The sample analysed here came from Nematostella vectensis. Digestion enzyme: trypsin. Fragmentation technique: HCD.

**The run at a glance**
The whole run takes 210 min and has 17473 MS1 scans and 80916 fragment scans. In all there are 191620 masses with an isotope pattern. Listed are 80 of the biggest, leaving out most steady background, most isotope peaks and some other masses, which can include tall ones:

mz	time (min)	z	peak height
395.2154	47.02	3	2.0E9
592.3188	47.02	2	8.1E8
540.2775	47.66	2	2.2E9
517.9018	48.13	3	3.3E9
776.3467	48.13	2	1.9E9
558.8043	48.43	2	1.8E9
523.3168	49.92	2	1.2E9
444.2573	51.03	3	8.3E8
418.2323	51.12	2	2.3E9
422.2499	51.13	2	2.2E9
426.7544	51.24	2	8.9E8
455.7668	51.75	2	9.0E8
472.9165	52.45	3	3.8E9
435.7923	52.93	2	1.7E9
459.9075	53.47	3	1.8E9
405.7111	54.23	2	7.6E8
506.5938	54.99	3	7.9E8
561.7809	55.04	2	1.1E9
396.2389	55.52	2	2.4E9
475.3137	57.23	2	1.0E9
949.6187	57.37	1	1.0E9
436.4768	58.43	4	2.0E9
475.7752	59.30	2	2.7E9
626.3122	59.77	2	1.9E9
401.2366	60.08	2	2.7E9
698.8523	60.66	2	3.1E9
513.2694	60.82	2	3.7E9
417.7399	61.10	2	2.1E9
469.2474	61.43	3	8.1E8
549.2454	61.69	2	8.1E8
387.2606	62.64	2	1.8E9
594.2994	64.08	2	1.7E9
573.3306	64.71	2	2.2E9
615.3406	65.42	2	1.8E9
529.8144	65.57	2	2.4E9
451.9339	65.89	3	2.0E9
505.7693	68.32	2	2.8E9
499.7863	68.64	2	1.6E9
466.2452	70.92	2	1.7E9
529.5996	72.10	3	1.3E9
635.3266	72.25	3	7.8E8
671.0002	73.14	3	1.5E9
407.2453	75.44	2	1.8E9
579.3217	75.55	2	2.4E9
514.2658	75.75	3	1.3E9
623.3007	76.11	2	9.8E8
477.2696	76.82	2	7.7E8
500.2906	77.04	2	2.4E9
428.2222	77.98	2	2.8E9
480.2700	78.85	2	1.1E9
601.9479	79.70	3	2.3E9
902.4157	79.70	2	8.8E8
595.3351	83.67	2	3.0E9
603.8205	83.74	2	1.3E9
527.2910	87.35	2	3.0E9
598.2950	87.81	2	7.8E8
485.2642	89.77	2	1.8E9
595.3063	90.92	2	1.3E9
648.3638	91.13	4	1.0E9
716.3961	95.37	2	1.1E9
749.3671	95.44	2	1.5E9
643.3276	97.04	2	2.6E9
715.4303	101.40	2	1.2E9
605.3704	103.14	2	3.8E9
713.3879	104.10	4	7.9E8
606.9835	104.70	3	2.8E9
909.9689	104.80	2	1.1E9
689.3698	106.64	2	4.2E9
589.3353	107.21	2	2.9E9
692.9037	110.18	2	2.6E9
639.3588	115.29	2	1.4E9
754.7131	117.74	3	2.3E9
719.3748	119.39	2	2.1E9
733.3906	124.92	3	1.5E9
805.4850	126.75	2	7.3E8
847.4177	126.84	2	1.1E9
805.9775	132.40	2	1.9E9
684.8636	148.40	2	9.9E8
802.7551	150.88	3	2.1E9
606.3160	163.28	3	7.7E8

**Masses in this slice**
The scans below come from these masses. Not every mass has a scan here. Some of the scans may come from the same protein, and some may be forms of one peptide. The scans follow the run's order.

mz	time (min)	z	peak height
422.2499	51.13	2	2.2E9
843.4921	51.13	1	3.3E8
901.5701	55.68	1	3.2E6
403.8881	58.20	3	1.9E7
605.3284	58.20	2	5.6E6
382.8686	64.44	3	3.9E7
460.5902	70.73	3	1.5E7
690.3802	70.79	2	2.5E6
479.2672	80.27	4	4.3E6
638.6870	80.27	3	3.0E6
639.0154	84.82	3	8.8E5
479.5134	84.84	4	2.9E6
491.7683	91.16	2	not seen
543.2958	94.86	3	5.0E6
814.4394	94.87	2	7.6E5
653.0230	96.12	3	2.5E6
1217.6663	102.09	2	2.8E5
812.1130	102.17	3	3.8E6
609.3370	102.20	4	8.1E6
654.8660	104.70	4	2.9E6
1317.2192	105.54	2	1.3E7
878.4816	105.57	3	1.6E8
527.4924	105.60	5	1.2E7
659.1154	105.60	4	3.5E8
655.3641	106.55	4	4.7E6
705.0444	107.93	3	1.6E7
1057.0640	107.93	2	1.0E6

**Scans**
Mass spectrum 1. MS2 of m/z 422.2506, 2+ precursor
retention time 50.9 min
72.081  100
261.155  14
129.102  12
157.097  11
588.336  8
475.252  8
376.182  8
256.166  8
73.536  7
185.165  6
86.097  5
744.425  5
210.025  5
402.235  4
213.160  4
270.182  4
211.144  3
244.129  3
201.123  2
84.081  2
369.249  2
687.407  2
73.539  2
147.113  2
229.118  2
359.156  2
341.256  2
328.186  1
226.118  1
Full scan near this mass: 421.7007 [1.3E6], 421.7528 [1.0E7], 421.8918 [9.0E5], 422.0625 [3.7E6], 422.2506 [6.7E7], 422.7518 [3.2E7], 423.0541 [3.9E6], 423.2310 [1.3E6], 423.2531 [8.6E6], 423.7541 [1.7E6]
Annotation:
mz,ion
72.081,immonium V
261.155,y2
129.102,a2
157.097,b2
588.336,y5
475.252,y4
376.182,y3
256.166,b3
185.165,VL-CO internal
86.097,immonium L/I
744.425,y7
213.160,VL internal
270.182,GVL internal
244.129,y2-NH3
84.081,immonium K-NH3
369.249,b4
687.407,y6
147.113,y1
359.156,y3-NH3
341.256,a4
328.186,LVD internal
Ranked matches:
1. VGVLVDNK | 99%
Source protein: Vitellogenin (NEMVEDRAFT_v1g205229, A7S177)

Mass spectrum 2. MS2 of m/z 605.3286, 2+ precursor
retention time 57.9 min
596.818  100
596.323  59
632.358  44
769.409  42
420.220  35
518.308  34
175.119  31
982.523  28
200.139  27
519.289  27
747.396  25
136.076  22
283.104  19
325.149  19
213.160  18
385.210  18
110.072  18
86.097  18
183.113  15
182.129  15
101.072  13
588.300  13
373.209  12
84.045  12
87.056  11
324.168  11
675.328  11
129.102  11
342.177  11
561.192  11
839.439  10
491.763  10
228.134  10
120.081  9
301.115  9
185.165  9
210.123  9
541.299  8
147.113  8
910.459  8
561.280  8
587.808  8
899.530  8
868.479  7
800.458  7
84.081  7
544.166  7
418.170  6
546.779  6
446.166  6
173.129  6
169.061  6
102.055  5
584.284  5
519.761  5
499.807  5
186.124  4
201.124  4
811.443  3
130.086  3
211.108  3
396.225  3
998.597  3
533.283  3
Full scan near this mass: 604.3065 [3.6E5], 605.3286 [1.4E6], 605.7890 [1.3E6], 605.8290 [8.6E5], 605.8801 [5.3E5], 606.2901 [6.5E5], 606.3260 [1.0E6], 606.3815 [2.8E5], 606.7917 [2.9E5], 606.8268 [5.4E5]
Annotation:
mz,ion
596.818,prec-NH3(2+)
596.323,prec-H2O(2+)
769.409,y6
518.308,y4
175.119,y1
982.523,y8
200.139,a2
325.149,b3-NH3
385.210,y6(2+)
110.072,immonium H
101.072,a1
84.045,immonium Q-NH3
87.056,immonium N
324.168,b3-H2O
342.177,b3
491.763,y8(2+)
228.134,b2
120.081,immonium F
210.123,b2-H2O
541.299,y9(2+)
561.280,b5-NH3
868.479,y7
211.108,b2-NH3
Ranked matches:
1. QVNVHNPFVR | 99%
Source protein: Vitellogenin (NEMVEDRAFT_v1g205229, A7S177)

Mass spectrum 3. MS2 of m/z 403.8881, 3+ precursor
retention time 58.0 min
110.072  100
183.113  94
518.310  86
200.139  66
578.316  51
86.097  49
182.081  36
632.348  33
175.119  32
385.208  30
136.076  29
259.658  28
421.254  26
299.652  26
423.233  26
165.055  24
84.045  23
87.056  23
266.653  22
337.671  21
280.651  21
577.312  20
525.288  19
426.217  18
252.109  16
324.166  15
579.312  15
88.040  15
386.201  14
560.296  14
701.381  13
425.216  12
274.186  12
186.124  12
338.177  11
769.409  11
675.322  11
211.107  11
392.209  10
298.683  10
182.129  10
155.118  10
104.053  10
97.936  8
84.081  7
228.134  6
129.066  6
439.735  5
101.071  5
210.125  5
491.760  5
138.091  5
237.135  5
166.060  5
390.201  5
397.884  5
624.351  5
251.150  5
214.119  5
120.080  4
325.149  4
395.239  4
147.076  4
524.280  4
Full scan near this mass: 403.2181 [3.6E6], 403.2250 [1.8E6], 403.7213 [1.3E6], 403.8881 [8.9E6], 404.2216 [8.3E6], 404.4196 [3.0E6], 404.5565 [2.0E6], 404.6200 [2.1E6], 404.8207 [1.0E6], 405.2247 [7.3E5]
The same neutral mass as scan 2, at another charge and at about the same time. Shared peaks include that scan's b2, y1, y4, y6, y6(2+) and y8(2+).
Annotation:
mz,ion
110.072,immonium H
518.310,y4
200.139,a2
632.348,y5
175.119,y1
385.208,y6(2+)
259.658,y4(2+)
421.254,y3
423.233,b4-H2O
84.045,immonium Q-NH3
87.056,immonium N
337.671,b6-H2O(2+)
280.651,b5-H2O(2+)
252.109,HN internal
324.166,b3-H2O
386.201,b7-H2O(2+)
560.296,b5-H2O
274.186,y2
186.124,VN-CO internal
769.409,y6
675.322,b6-NH3
211.107,b2-NH3
228.134,b2
101.071,a1
210.125,b2-H2O
491.760,y8(2+)
237.135,VH internal
397.884,prec-H2O(3+)
214.119,VN internal
120.080,immonium F
325.149,b3-NH3
Ranked matches:
1. QVNVHNPFVR | 99%
Source protein: Vitellogenin (NEMVEDRAFT_v1g205229, A7S177)

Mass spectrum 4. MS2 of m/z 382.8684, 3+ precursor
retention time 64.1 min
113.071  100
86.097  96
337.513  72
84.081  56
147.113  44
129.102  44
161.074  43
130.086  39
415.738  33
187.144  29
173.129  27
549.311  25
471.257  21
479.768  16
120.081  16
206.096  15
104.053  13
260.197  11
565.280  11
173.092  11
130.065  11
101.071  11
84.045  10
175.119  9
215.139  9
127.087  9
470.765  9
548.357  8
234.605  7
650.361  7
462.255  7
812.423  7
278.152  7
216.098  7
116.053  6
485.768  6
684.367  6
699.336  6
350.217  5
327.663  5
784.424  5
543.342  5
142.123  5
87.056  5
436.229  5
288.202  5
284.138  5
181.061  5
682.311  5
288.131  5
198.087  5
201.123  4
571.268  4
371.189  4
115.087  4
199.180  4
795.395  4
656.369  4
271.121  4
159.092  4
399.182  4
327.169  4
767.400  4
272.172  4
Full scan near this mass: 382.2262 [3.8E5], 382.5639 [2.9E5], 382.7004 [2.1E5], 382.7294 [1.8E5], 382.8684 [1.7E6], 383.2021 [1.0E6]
Annotation:
mz,ion
86.097,immonium L/I
84.081,immonium K-NH3
147.113,y1
129.102,y1-H2O
161.074,a1
130.086,y1-NH3
415.738,y6(2+)
471.257,y7-NH3(2+)
479.768,y7(2+)
104.053,immonium M
260.197,y2
101.071,immonium Q
84.045,immonium Q-NH3
350.217,y5(2+)
159.092,immonium W
Ranked matches:
1. (+57.02)-MQMRPWLK | 85%
Source protein: Vitellogenin (NEMVEDRAFT_v1g205229, A7S177)

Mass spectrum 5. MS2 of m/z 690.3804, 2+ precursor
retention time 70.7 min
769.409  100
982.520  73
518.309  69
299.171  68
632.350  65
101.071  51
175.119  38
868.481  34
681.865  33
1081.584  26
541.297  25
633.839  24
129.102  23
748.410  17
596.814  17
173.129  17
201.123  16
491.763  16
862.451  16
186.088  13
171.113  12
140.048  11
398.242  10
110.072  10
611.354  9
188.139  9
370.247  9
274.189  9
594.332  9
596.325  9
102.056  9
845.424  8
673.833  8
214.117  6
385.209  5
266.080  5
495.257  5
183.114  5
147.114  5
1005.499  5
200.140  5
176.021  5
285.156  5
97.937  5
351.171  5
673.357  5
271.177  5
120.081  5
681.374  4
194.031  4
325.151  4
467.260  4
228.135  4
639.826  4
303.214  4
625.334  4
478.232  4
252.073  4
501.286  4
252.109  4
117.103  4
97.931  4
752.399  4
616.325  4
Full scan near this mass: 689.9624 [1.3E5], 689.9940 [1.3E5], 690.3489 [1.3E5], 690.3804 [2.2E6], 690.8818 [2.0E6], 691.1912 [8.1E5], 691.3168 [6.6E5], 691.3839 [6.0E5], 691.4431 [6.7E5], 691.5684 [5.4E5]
Against scan 2, this peptide measures about 170.10 Da heavier. Shared peaks include that scan's y1, y4, y6, y6(2+), y7, y8, y8(2+) and y9(2+). Shifted by that mass: that scan's b2 to 398.242 (b4 here).
Annotation:
mz,ion
769.409,y6
982.520,y8
518.309,y4
299.171,b3
632.350,y5
101.071,immonium Q
175.119,y1
868.481,y7
681.865,prec-NH3(2+)
1081.584,y9
541.297,y9(2+)
633.839,y11(2+)
748.410,b7
596.814,y10-NH3(2+)
491.763,y8(2+)
862.451,b8
186.088,GQ internal
171.113,b2
398.242,b4
110.072,immonium H
611.354,b6
370.247,a4
274.189,y2
594.332,b6-NH3
845.424,b8-NH3
214.117,VN internal
385.209,y6(2+)
495.257,b5-NH3
200.140,QV-CO internal
285.156,GQV internal
271.177,a3
120.081,immonium F
681.374,prec-H2O(2+)
228.135,QV internal
625.334,y11-NH3(2+)
501.286,y4-NH3
252.109,HN internal
Ranked matches:
1. LGQVNVHNPFVR | 99%
Source protein: Vitellogenin (NEMVEDRAFT_v1g205229, A7S177)

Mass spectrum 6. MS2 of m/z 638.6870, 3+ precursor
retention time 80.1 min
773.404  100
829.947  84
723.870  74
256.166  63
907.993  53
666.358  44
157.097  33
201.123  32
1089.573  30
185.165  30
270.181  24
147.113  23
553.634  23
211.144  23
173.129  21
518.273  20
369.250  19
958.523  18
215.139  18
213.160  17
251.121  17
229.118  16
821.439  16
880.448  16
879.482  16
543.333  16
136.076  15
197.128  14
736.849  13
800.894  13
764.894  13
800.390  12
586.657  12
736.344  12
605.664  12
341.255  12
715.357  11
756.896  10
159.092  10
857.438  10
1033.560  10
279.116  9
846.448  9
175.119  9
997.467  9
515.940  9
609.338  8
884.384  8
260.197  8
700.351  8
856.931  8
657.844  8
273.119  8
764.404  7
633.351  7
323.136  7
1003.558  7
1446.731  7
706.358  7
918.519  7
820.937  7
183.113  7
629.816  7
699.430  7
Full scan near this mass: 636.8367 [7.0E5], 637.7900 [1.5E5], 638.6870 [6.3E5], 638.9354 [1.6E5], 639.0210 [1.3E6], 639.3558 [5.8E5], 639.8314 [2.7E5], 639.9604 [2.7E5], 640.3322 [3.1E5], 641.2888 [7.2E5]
Against scan 1, the neutral mass is about 1070.55 Da heavier. Shared peaks include that scan's b2, b3, b4 and y1. Shifted by that mass: scan 1's y3 to 1446.731 (y11 here).
Annotation:
mz,ion
773.404,y12(2+)
829.947,y13(2+)
723.870,y11(2+)
256.166,b3
907.993,y15(2+)
666.358,y10(2+)
157.097,b2
1089.573,y8
185.165,VL-CO internal
270.181,GVL internal
147.113,y1
553.634,y13(3+)
369.250,b4
958.523,y7
213.160,VL internal
821.439,y13-NH3(2+)
879.482,y14(2+)
543.333,y4
764.894,y12-NH3(2+)
586.657,y14(3+)
605.664,y15(3+)
341.255,a4
715.357,y11-NH3(2+)
159.092,immonium W
609.338,y9(2+)
260.197,y2
657.844,y10-NH3(2+)
764.404,y12-H2O(2+)
1446.731,y11
820.937,y13-H2O(2+)
699.430,y5
Ranked matches:
1. VGVLVDNKMQMRPWLK | 99%
Source protein: Vitellogenin (NEMVEDRAFT_v1g205229, A7S177)

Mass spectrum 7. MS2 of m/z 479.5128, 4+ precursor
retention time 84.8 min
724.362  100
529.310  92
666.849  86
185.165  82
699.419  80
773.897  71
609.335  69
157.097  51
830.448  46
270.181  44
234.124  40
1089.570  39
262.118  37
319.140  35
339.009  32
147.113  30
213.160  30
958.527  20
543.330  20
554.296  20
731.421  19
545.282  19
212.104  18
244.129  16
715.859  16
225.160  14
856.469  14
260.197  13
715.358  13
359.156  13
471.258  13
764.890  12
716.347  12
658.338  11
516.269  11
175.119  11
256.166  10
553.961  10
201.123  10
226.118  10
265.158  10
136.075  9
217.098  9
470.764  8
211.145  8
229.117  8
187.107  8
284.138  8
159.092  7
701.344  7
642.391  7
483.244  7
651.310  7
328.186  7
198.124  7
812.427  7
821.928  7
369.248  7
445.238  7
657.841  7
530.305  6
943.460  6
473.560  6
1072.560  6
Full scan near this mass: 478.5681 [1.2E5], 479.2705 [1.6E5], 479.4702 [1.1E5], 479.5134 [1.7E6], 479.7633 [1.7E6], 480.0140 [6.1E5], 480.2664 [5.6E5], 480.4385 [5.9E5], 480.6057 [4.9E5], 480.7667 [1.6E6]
Against scan 6, the neutral mass is about 0.98 Da heavier. Recurring here: that scan's b3, b4, y1, y2, y4, y7, y8 and y9(2+). Moved by the same mass, divided by the ion's charge: scan 6's y10(2+) to 666.849, y11(2+) to 724.362, y12(2+) to 773.897, y13(3+) to 553.961.
Annotation:
mz,ion
724.362,y11(2+)
666.849,y10(2+)
185.165,VL-CO internal
773.897,y12(2+)
609.335,y9(2+)
157.097,b2
270.181,GVL internal
1089.570,y8
147.113,y1
213.160,VL internal
958.527,y7
543.330,y4
554.296,y13(3+) M+1
545.282,y8(2+)
244.129,N(+0.98)K internal
715.859,y11-H2O(2+) M+1
260.197,y2
715.358,y11-H2O(2+)
359.156,DN(+0.98)K internal
471.258,y7-NH3(2+)
764.890,y12-H2O(2+)
658.338,y10-NH3(2+)
516.269,y12(3+)
256.166,b3
553.961,y13(3+)
284.138,PW internal
159.092,immonium W
483.244,y11(3+)
328.186,LVD internal
821.928,y13-NH3(2+)
369.248,b4
Ranked matches:
1. VGVLVDN(+0.98)KMQMRPWLK | 99%
Source protein: Vitellogenin (NEMVEDRAFT_v1g205229, A7S177)

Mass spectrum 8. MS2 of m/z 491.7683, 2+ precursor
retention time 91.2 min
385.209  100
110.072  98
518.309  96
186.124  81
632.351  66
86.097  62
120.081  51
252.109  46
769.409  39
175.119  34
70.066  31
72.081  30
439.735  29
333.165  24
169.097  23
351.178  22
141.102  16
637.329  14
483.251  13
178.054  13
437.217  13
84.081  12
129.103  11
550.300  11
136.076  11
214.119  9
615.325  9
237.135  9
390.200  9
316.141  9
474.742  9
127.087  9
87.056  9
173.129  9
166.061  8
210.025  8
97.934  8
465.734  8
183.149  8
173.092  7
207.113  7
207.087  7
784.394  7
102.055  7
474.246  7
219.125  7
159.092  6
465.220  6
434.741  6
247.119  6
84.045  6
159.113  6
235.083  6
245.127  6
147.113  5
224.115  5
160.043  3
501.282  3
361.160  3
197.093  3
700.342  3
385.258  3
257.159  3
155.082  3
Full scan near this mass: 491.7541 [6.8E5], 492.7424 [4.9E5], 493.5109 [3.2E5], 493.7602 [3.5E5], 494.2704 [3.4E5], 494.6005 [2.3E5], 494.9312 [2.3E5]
Against scan 3, this peptide measures about 227.12 Da lighter. Recurring here: that scan's y1, y4, y5, y6 and y6(2+).
Annotation:
mz,ion
385.209,y6(2+)
110.072,immonium H
518.309,y4
186.124,a2
632.351,y5
120.081,immonium F
252.109,HN internal
769.409,y6
175.119,y1
70.066,immonium P
72.081,immonium V
333.165,b3-H2O
351.178,b3
483.251,prec-NH3(2+)
214.119,b2
615.325,y5-NH3
237.135,VH internal
87.056,a1
465.220,b4
434.741,y7(2+)
245.127,PF internal
224.115,HN-CO internal
501.282,y4-NH3
197.093,b2-NH3
257.159,y2-NH3
Ranked matches:
1. NVHNPFVR | 90%
Source protein: Vitellogenin (NEMVEDRAFT_v1g205229, A7S177)

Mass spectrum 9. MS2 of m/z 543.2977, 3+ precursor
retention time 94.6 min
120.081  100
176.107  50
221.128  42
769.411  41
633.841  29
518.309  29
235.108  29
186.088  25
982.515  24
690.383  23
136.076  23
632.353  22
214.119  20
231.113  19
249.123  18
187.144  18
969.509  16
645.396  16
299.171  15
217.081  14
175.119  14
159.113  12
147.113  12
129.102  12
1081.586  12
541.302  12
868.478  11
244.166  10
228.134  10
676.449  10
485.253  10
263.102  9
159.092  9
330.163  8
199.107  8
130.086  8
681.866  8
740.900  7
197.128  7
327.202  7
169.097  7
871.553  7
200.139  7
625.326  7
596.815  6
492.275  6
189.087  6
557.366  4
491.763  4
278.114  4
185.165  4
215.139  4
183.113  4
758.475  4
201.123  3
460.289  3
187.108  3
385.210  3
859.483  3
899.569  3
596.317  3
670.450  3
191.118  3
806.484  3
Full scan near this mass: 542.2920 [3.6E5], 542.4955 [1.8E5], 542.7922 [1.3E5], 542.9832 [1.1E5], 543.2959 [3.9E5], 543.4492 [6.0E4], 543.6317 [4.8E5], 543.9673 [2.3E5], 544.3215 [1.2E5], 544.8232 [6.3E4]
Compared with scan 5, this peptide measures about 248.13 Da heavier. The peaks in common include that scan's y6, y6(2+), y7, y8, y8(2+), y9, y9(2+) and y11(2+).
Annotation:
mz,ion
120.081,immonium F
221.128,a2
769.411,y6
633.841,y11(2+)
518.309,y4
186.088,GQ internal
982.515,y8
690.383,y12(2+)
632.353,y5
214.119,VN internal
231.113,b2-H2O
249.123,b2
187.144,TL-CO internal
299.171,LGQ internal
175.119,y1
1081.586,y9
541.302,y9(2+)
868.478,y7
228.134,QV internal
681.866,y12-NH3(2+)
740.900,y13(2+)
197.128,TL-H2O internal
200.139,QV-CO internal
625.326,y11-NH3(2+)
596.815,y10-NH3(2+)
491.763,y8(2+)
215.139,TL internal
385.210,y6(2+)
Ranked matches:
1. FTLGQVNVHNPFVR | 99%
Source protein: Vitellogenin (NEMVEDRAFT_v1g205229, A7S177)

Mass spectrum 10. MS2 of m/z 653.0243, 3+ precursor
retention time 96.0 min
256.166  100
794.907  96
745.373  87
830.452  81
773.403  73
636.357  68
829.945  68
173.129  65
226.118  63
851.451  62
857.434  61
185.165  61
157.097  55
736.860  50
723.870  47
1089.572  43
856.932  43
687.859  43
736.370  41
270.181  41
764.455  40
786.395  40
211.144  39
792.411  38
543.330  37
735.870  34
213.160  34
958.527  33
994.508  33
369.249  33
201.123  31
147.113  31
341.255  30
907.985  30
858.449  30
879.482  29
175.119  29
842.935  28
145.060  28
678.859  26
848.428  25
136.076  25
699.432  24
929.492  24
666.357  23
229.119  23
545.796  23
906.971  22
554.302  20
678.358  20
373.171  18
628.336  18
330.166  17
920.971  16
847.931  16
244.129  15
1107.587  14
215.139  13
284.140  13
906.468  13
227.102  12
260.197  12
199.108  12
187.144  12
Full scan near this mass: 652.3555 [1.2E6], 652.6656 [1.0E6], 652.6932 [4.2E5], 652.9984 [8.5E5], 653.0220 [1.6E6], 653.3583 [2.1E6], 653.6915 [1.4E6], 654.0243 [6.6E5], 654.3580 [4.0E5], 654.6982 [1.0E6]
Relative to scan 6, the neutral mass is about 43.01 Da heavier. Shared peaks include that scan's b3, b4, y1, y2, y4, y5, y7 and y8. Shifted by that mass, divided by the ion's charge: that scan's y10(2+) to 687.859, y11(2+) to 745.373, y12(2+) to 794.907, y13(2+) to 851.451, y15(2+) to 929.492.
Annotation:
mz,ion
256.166,b3
794.907,y12(2+)
745.373,y11(2+)
851.451,y13(2+)
157.097,b2
736.860,y11-NH3(2+)
1089.572,y8
687.859,y10(2+)
736.370,y11-H2O(2+)
270.181,GVL internal
786.395,y12-NH3(2+)
543.330,y4
958.527,y7
369.249,b4
147.113,y1
341.255,a4
842.935,y13-NH3(2+)
699.432,y5
929.492,y15(2+)
920.971,y15-NH3(2+)
260.197,y2
Ranked matches:
1. VGVLVDNK(+43.01)MQMRPWLK | 85%
Source protein: Vitellogenin (NEMVEDRAFT_v1g205229, A7S177)

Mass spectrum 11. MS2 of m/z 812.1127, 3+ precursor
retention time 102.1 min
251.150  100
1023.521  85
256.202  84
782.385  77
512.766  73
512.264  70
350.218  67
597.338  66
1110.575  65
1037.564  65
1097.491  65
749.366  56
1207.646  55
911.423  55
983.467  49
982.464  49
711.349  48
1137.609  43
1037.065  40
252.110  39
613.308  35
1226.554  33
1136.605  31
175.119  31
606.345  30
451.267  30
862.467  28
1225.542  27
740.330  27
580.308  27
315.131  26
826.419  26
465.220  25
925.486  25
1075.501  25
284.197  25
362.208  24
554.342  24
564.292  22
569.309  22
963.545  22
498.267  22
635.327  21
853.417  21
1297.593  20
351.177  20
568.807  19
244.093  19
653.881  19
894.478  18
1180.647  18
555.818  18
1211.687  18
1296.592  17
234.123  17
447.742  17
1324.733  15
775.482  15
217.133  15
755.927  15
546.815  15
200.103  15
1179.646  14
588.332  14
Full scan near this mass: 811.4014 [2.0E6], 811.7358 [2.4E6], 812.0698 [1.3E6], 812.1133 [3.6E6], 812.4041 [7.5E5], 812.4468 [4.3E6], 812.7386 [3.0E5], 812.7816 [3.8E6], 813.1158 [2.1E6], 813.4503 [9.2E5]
Annotation:
mz,ion
251.150,b2
350.218,b3
597.338,b11-H2O(2+)
1110.575,y10
1037.564,b19(2+) M+1
1037.065,b19(2+)
613.308,y5
606.345,b11(2+)
826.419,y7
465.220,NVHN internal
925.486,y8
362.208,y3
351.177,NVH internal
653.881,b12-H2O(2+)
555.818,b10(2+)
1211.687,b11
775.482,b7
546.815,b10-H2O(2+)
Ranked matches:
1. LHVKPSISTFTLGQVNVHNPFV | 99%
Source protein: Vitellogenin (NEMVEDRAFT_v1g205229, A7S177)

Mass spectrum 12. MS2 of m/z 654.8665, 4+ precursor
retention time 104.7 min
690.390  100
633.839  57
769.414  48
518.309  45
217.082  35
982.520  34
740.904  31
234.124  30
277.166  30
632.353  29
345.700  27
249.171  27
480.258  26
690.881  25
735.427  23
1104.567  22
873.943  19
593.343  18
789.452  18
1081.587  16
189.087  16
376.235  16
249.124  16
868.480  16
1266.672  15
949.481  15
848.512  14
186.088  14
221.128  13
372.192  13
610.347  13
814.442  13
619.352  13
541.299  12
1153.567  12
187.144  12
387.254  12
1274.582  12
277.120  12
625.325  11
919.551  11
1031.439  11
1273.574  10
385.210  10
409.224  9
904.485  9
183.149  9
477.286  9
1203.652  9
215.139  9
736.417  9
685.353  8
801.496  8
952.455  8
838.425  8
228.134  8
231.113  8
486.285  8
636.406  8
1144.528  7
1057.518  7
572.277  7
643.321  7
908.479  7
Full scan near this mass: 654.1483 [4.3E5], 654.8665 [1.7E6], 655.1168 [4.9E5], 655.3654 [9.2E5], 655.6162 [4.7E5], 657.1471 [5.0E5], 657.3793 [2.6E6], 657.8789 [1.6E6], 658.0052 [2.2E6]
Relative to scan 9, the neutral mass is about 988.57 Da heavier. Recurring here: scan 9's y6, y6(2+), y7, y8, y9, y9(2+), y11(2+) and y13(2+).
Annotation:
mz,ion
633.839,y11(2+)
769.414,y6
518.309,y4
982.520,y8
740.904,y13(2+)
277.166,b2
632.353,y5
249.171,a2
1081.587,y9
189.087,ST internal
376.235,b3
249.124,TF internal
868.480,y7
1266.672,y11
186.088,GQ internal
221.128,TF-CO internal
610.347,b11-H2O(2+)
814.442,y14(2+)
619.352,b11(2+)
541.299,y9(2+)
187.144,TL-CO internal
625.325,y11-NH3(2+)
385.210,y6(2+)
215.139,TL internal
801.496,b7
228.134,QV internal
231.113,TF-H2O internal
486.285,b9-H2O(2+)
908.479,y16(2+)
Ranked matches:
1. (+26.02)-LHVKPSISTFTLGQVNVHNPFVR | 85%
Source protein: Vitellogenin (NEMVEDRAFT_v1g205229, A7S177)

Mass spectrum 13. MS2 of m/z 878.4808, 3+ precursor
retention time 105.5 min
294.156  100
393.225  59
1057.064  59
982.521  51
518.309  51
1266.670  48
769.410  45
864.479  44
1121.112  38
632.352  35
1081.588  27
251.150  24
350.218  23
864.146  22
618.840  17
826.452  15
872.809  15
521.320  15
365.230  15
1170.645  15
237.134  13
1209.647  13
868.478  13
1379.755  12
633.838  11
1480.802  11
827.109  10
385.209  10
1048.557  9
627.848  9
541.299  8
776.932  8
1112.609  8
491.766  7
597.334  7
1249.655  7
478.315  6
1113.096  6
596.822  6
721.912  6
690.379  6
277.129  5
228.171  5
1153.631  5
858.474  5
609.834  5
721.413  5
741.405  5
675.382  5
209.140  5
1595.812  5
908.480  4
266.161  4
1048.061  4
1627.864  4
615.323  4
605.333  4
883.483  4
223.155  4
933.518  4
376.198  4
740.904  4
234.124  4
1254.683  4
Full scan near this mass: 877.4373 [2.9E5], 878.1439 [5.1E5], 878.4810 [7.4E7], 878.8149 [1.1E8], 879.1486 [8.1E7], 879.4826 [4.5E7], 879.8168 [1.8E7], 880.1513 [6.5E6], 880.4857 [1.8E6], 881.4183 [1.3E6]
Against scan 12, the neutral mass is about 16.98 Da heavier. Recurring here: that scan's y7, y8, y9, y9(2+), y11, y11(2+), y13(2+) and y16(2+). Shifted by that mass, divided by the ion's charge: that scan's b2 to 294.156, b3 to 393.225, b11(2+) to 627.848.
Annotation:
mz,ion
294.156,b2
393.225,b3
1057.064,y19(2+)
982.521,y8
518.309,y4
1266.670,y11
769.410,y6
1121.112,y20(2+)
632.352,y5
1081.588,y9
618.840,b11-H2O(2+)
826.452,y22(3+)
872.809,prec-NH3(3+)
521.320,b4
365.230,a3
1170.645,y21(2+)
237.134,HV internal
1209.647,y10
868.478,y7
1379.755,y12
633.838,y11(2+)
1480.802,y13
385.209,y6(2+)
1048.557,y19-NH3(2+)
627.848,b11(2+)
541.299,y9(2+)
776.932,b14(2+)
491.766,y8(2+)
1249.655,y11-NH3
690.379,y12(2+)
228.171,VK internal
1153.631,b10
741.405,y13(2+) M+1
675.382,b12-H2O(2+)
209.140,HV-CO internal
908.480,y16(2+)
266.161,a2
1048.061,y19-H2O(2+)
1627.864,y14
615.323,y5-NH3
605.333,y10(2+)
883.483,b16(2+)
740.904,y13(2+)
1254.683,b11
Ranked matches:
1. (+43.01)-LHVKPSISTFTLGQVNVHNPFVR | 85%
Source protein: Vitellogenin (NEMVEDRAFT_v1g205229, A7S177)

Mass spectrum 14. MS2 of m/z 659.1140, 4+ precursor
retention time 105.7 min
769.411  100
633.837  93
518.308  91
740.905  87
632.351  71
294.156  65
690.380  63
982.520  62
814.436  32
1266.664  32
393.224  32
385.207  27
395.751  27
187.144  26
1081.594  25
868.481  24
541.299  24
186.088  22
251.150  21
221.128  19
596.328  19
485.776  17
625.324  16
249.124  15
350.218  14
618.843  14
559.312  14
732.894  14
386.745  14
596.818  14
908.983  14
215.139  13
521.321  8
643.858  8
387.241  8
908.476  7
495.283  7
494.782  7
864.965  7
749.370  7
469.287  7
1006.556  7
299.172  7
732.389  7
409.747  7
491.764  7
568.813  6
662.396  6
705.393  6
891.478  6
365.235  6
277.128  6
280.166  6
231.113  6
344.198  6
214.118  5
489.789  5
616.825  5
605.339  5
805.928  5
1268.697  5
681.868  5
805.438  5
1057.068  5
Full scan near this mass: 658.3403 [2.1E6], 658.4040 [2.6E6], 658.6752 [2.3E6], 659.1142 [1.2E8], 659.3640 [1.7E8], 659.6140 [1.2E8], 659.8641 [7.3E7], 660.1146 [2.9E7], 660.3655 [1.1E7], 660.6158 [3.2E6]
Same neutral mass as scan 13, at another charge and at about the same time. Shared peaks include scan 13's y9, y9(2+), y11, y11(2+), y12(2+), y13(2+), y16(2+) and y19(2+).
Annotation:
mz,ion
769.411,y6
633.837,y11(2+)
518.308,y4
740.905,y13(2+)
632.351,y5
294.156,b2
690.380,y12(2+)
982.520,y8
814.436,y14(2+)
1266.664,y11
393.224,b3
385.207,y6(2+)
187.144,TL-CO internal
1081.594,y9
868.481,y7
541.299,y9(2+)
186.088,GQ internal
221.128,TF-CO internal
625.324,y11-NH3(2+)
249.124,TF internal
618.843,b11-H2O(2+)
596.818,y10-NH3(2+)
908.983,y16(2+) M+1
215.139,TL internal
521.321,b4
908.476,y16(2+)
495.283,b9-H2O(2+) M+1
494.782,b9-H2O(2+)
864.965,y15(2+)
1006.556,b9
299.172,LGQ internal
732.389,y13-NH3(2+)
409.747,b7(2+)
491.764,y8(2+)
568.813,b10-NH3(2+)
365.235,a3
231.113,TF-H2O internal
344.198,b6-H2O(2+)
214.118,VN internal
805.928,y14-NH3(2+)
681.868,y12-NH3(2+)
805.438,y14-H2O(2+)
1057.068,y19(2+)
Ranked matches:
1. (+43.01)-LHVKPSISTFTLGQVNVHNPFVR | 80%
Source protein: Vitellogenin (NEMVEDRAFT_v1g205229, A7S177), if the peptide is right

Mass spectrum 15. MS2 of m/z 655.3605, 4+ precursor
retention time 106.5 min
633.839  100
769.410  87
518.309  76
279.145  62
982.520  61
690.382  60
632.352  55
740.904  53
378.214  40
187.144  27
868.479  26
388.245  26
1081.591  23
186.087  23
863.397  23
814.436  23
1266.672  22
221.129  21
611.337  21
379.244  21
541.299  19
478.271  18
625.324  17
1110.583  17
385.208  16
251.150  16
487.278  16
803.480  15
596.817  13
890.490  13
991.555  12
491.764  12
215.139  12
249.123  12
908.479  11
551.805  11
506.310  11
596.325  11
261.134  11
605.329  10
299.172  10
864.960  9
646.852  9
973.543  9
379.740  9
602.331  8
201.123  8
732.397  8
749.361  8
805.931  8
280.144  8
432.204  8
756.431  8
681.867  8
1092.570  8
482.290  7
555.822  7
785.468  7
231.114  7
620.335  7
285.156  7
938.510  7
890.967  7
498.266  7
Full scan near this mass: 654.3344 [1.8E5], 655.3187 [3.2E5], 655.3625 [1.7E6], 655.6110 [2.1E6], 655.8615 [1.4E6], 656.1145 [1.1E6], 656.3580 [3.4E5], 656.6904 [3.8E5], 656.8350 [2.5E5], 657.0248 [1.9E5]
Against scan 12, this peptide measures about 1.98 Da heavier. Recurring here: that scan's y8, y9, y9(2+), y11, y11(2+), y13(2+), y14(2+) and y16(2+). Shifted by that mass, divided by the ion's charge: scan 12's b2 to 279.145, b3 to 378.214, b7 to 803.480, b11(2+) to 620.335.
Annotation:
mz,ion
633.839,y11(2+)
769.410,y6
518.309,y4
279.145,b2
982.520,y8
632.352,y5
740.904,y13(2+)
378.214,b3
187.144,TL-CO internal
868.479,y7
1081.591,y9
186.087,GQ internal
814.436,y14(2+)
1266.672,y11
221.129,TF-CO internal
611.337,b11-H2O(2+)
541.299,y9(2+)
625.324,y11-NH3(2+)
385.208,y6(2+)
251.150,a2
487.278,b9-H2O(2+)
803.480,b7
596.817,y10-NH3(2+)
991.555,b9
491.764,y8(2+)
215.139,TL internal
249.123,TF internal
908.479,y16(2+)
506.310,b4
261.134,b2-H2O
605.329,y10(2+)
299.172,LGQ internal
864.960,y15(2+)
973.543,b9-H2O
201.123,SI internal
732.397,y13-NH3(2+)
805.931,y14-NH3(2+)
681.867,y12-NH3(2+)
785.468,b7-H2O
231.114,TF-H2O internal
620.335,b11(2+)
285.156,GQV internal
Ranked matches:
1. (+27.99)-LHVKPSISTFTLGQVNVHNPFVR | 85%
Source protein: Vitellogenin (NEMVEDRAFT_v1g205229, A7S177)

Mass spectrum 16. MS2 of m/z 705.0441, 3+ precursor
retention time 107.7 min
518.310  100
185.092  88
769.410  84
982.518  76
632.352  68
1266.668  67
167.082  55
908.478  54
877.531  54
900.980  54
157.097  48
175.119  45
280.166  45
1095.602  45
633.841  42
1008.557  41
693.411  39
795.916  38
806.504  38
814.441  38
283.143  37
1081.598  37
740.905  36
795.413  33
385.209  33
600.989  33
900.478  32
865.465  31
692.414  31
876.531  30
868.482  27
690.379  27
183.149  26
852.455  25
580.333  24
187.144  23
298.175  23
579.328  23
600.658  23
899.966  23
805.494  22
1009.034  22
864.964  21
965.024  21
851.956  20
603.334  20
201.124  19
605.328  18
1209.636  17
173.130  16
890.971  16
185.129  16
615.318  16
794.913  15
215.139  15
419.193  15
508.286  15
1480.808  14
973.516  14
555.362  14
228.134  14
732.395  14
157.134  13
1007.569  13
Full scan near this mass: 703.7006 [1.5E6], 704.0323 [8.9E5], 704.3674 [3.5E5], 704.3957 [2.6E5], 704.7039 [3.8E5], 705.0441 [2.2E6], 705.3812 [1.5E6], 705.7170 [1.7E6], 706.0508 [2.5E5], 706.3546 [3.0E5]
Against scan 9, this peptide measures about 485.24 Da heavier. Shared peaks include scan 9's y5, y6, y7, y8, y9, y11(2+), y12(2+) and y13(2+).
Annotation:
mz,ion
518.310,y4
185.092,b2
769.410,y6
982.518,y8
632.352,y5
1266.668,y11
167.082,b2-H2O
908.478,y16(2+)
157.097,a2
175.119,y1
280.166,b3-H2O
633.841,y11(2+)
814.441,y14(2+)
1081.598,y9
740.905,y13(2+)
385.209,b4
865.465,y15(2+) M+1
868.482,y7
690.379,y12(2+)
187.144,TL-CO internal
298.175,b3
899.966,y16-NH3(2+)
864.964,y15(2+)
965.024,y17(2+)
201.124,SI internal
605.328,y10(2+)
1209.636,y10
173.130,SI-CO internal
615.318,b6-H2O
215.139,TL internal
1480.808,y13
228.134,QV internal
732.395,b14-H2O(2+)
Ranked matches:
1. PSISTFTLGQVNVHNPFVR | 99%
Source protein: Vitellogenin (NEMVEDRAFT_v1g205229, A7S177)

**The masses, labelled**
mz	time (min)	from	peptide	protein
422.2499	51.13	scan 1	VGVLVDNK	Vitellogenin (A7S177)
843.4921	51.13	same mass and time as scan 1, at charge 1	VGVLVDNK	Vitellogenin (A7S177)
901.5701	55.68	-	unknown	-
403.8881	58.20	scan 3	QVNVHNPFVR	Vitellogenin (A7S177)
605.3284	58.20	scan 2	QVNVHNPFVR	Vitellogenin (A7S177)
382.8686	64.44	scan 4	(+57.02)-MQMRPWLK	Vitellogenin (A7S177)
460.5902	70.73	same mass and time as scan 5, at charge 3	LGQVNVHNPFVR	Vitellogenin (A7S177)
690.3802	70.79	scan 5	LGQVNVHNPFVR	Vitellogenin (A7S177)
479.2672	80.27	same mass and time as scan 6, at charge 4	VGVLVDNKMQMRPWLK	Vitellogenin (A7S177)
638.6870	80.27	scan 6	VGVLVDNKMQMRPWLK	Vitellogenin (A7S177)
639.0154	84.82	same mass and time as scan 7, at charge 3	VGVLVDN(+0.98)KMQMRPWLK	Vitellogenin (A7S177)
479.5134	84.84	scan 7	VGVLVDN(+0.98)KMQMRPWLK	Vitellogenin (A7S177)
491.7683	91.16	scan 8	NVHNPFVR	Vitellogenin (A7S177)
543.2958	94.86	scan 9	FTLGQVNVHNPFVR	Vitellogenin (A7S177)
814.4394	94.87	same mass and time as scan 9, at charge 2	FTLGQVNVHNPFVR	Vitellogenin (A7S177)
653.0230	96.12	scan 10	VGVLVDNK(+43.01)MQMRPWLK	Vitellogenin (A7S177)
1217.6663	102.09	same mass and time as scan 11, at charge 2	LHVKPSISTFTLGQVNVHNPFV	Vitellogenin (A7S177)
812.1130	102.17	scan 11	LHVKPSISTFTLGQVNVHNPFV	Vitellogenin (A7S177)
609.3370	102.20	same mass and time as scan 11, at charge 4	LHVKPSISTFTLGQVNVHNPFV	Vitellogenin (A7S177)
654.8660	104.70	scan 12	(+26.02)-LHVKPSISTFTLGQVNVHNPFVR	Vitellogenin (A7S177)
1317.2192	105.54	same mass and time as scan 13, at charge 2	(+43.01)-LHVKPSISTFTLGQVNVHNPFVR	Vitellogenin (A7S177)
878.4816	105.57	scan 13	(+43.01)-LHVKPSISTFTLGQVNVHNPFVR	Vitellogenin (A7S177)
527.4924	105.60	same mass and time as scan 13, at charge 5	(+43.01)-LHVKPSISTFTLGQVNVHNPFVR	Vitellogenin (A7S177)
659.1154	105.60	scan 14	(+43.01)-LHVKPSISTFTLGQVNVHNPFVR (uncertain)	Vitellogenin (A7S177), if the peptide is right
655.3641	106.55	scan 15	(+27.99)-LHVKPSISTFTLGQVNVHNPFVR	Vitellogenin (A7S177)
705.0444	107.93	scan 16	PSISTFTLGQVNVHNPFVR	Vitellogenin (A7S177)
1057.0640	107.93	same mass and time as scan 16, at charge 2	PSISTFTLGQVNVHNPFVR	Vitellogenin (A7S177)

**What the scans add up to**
- Scans 1, 2, 3, 4, 5, 6, 7, 8, 9, 10, 11, 12, 13, 15 and 16: 10 peptides of Vitellogenin (NEMVEDRAFT_v1g205229, A7S177). These scans cover residues 956-994 of its 1488 residues. Scan 14 may belong here too.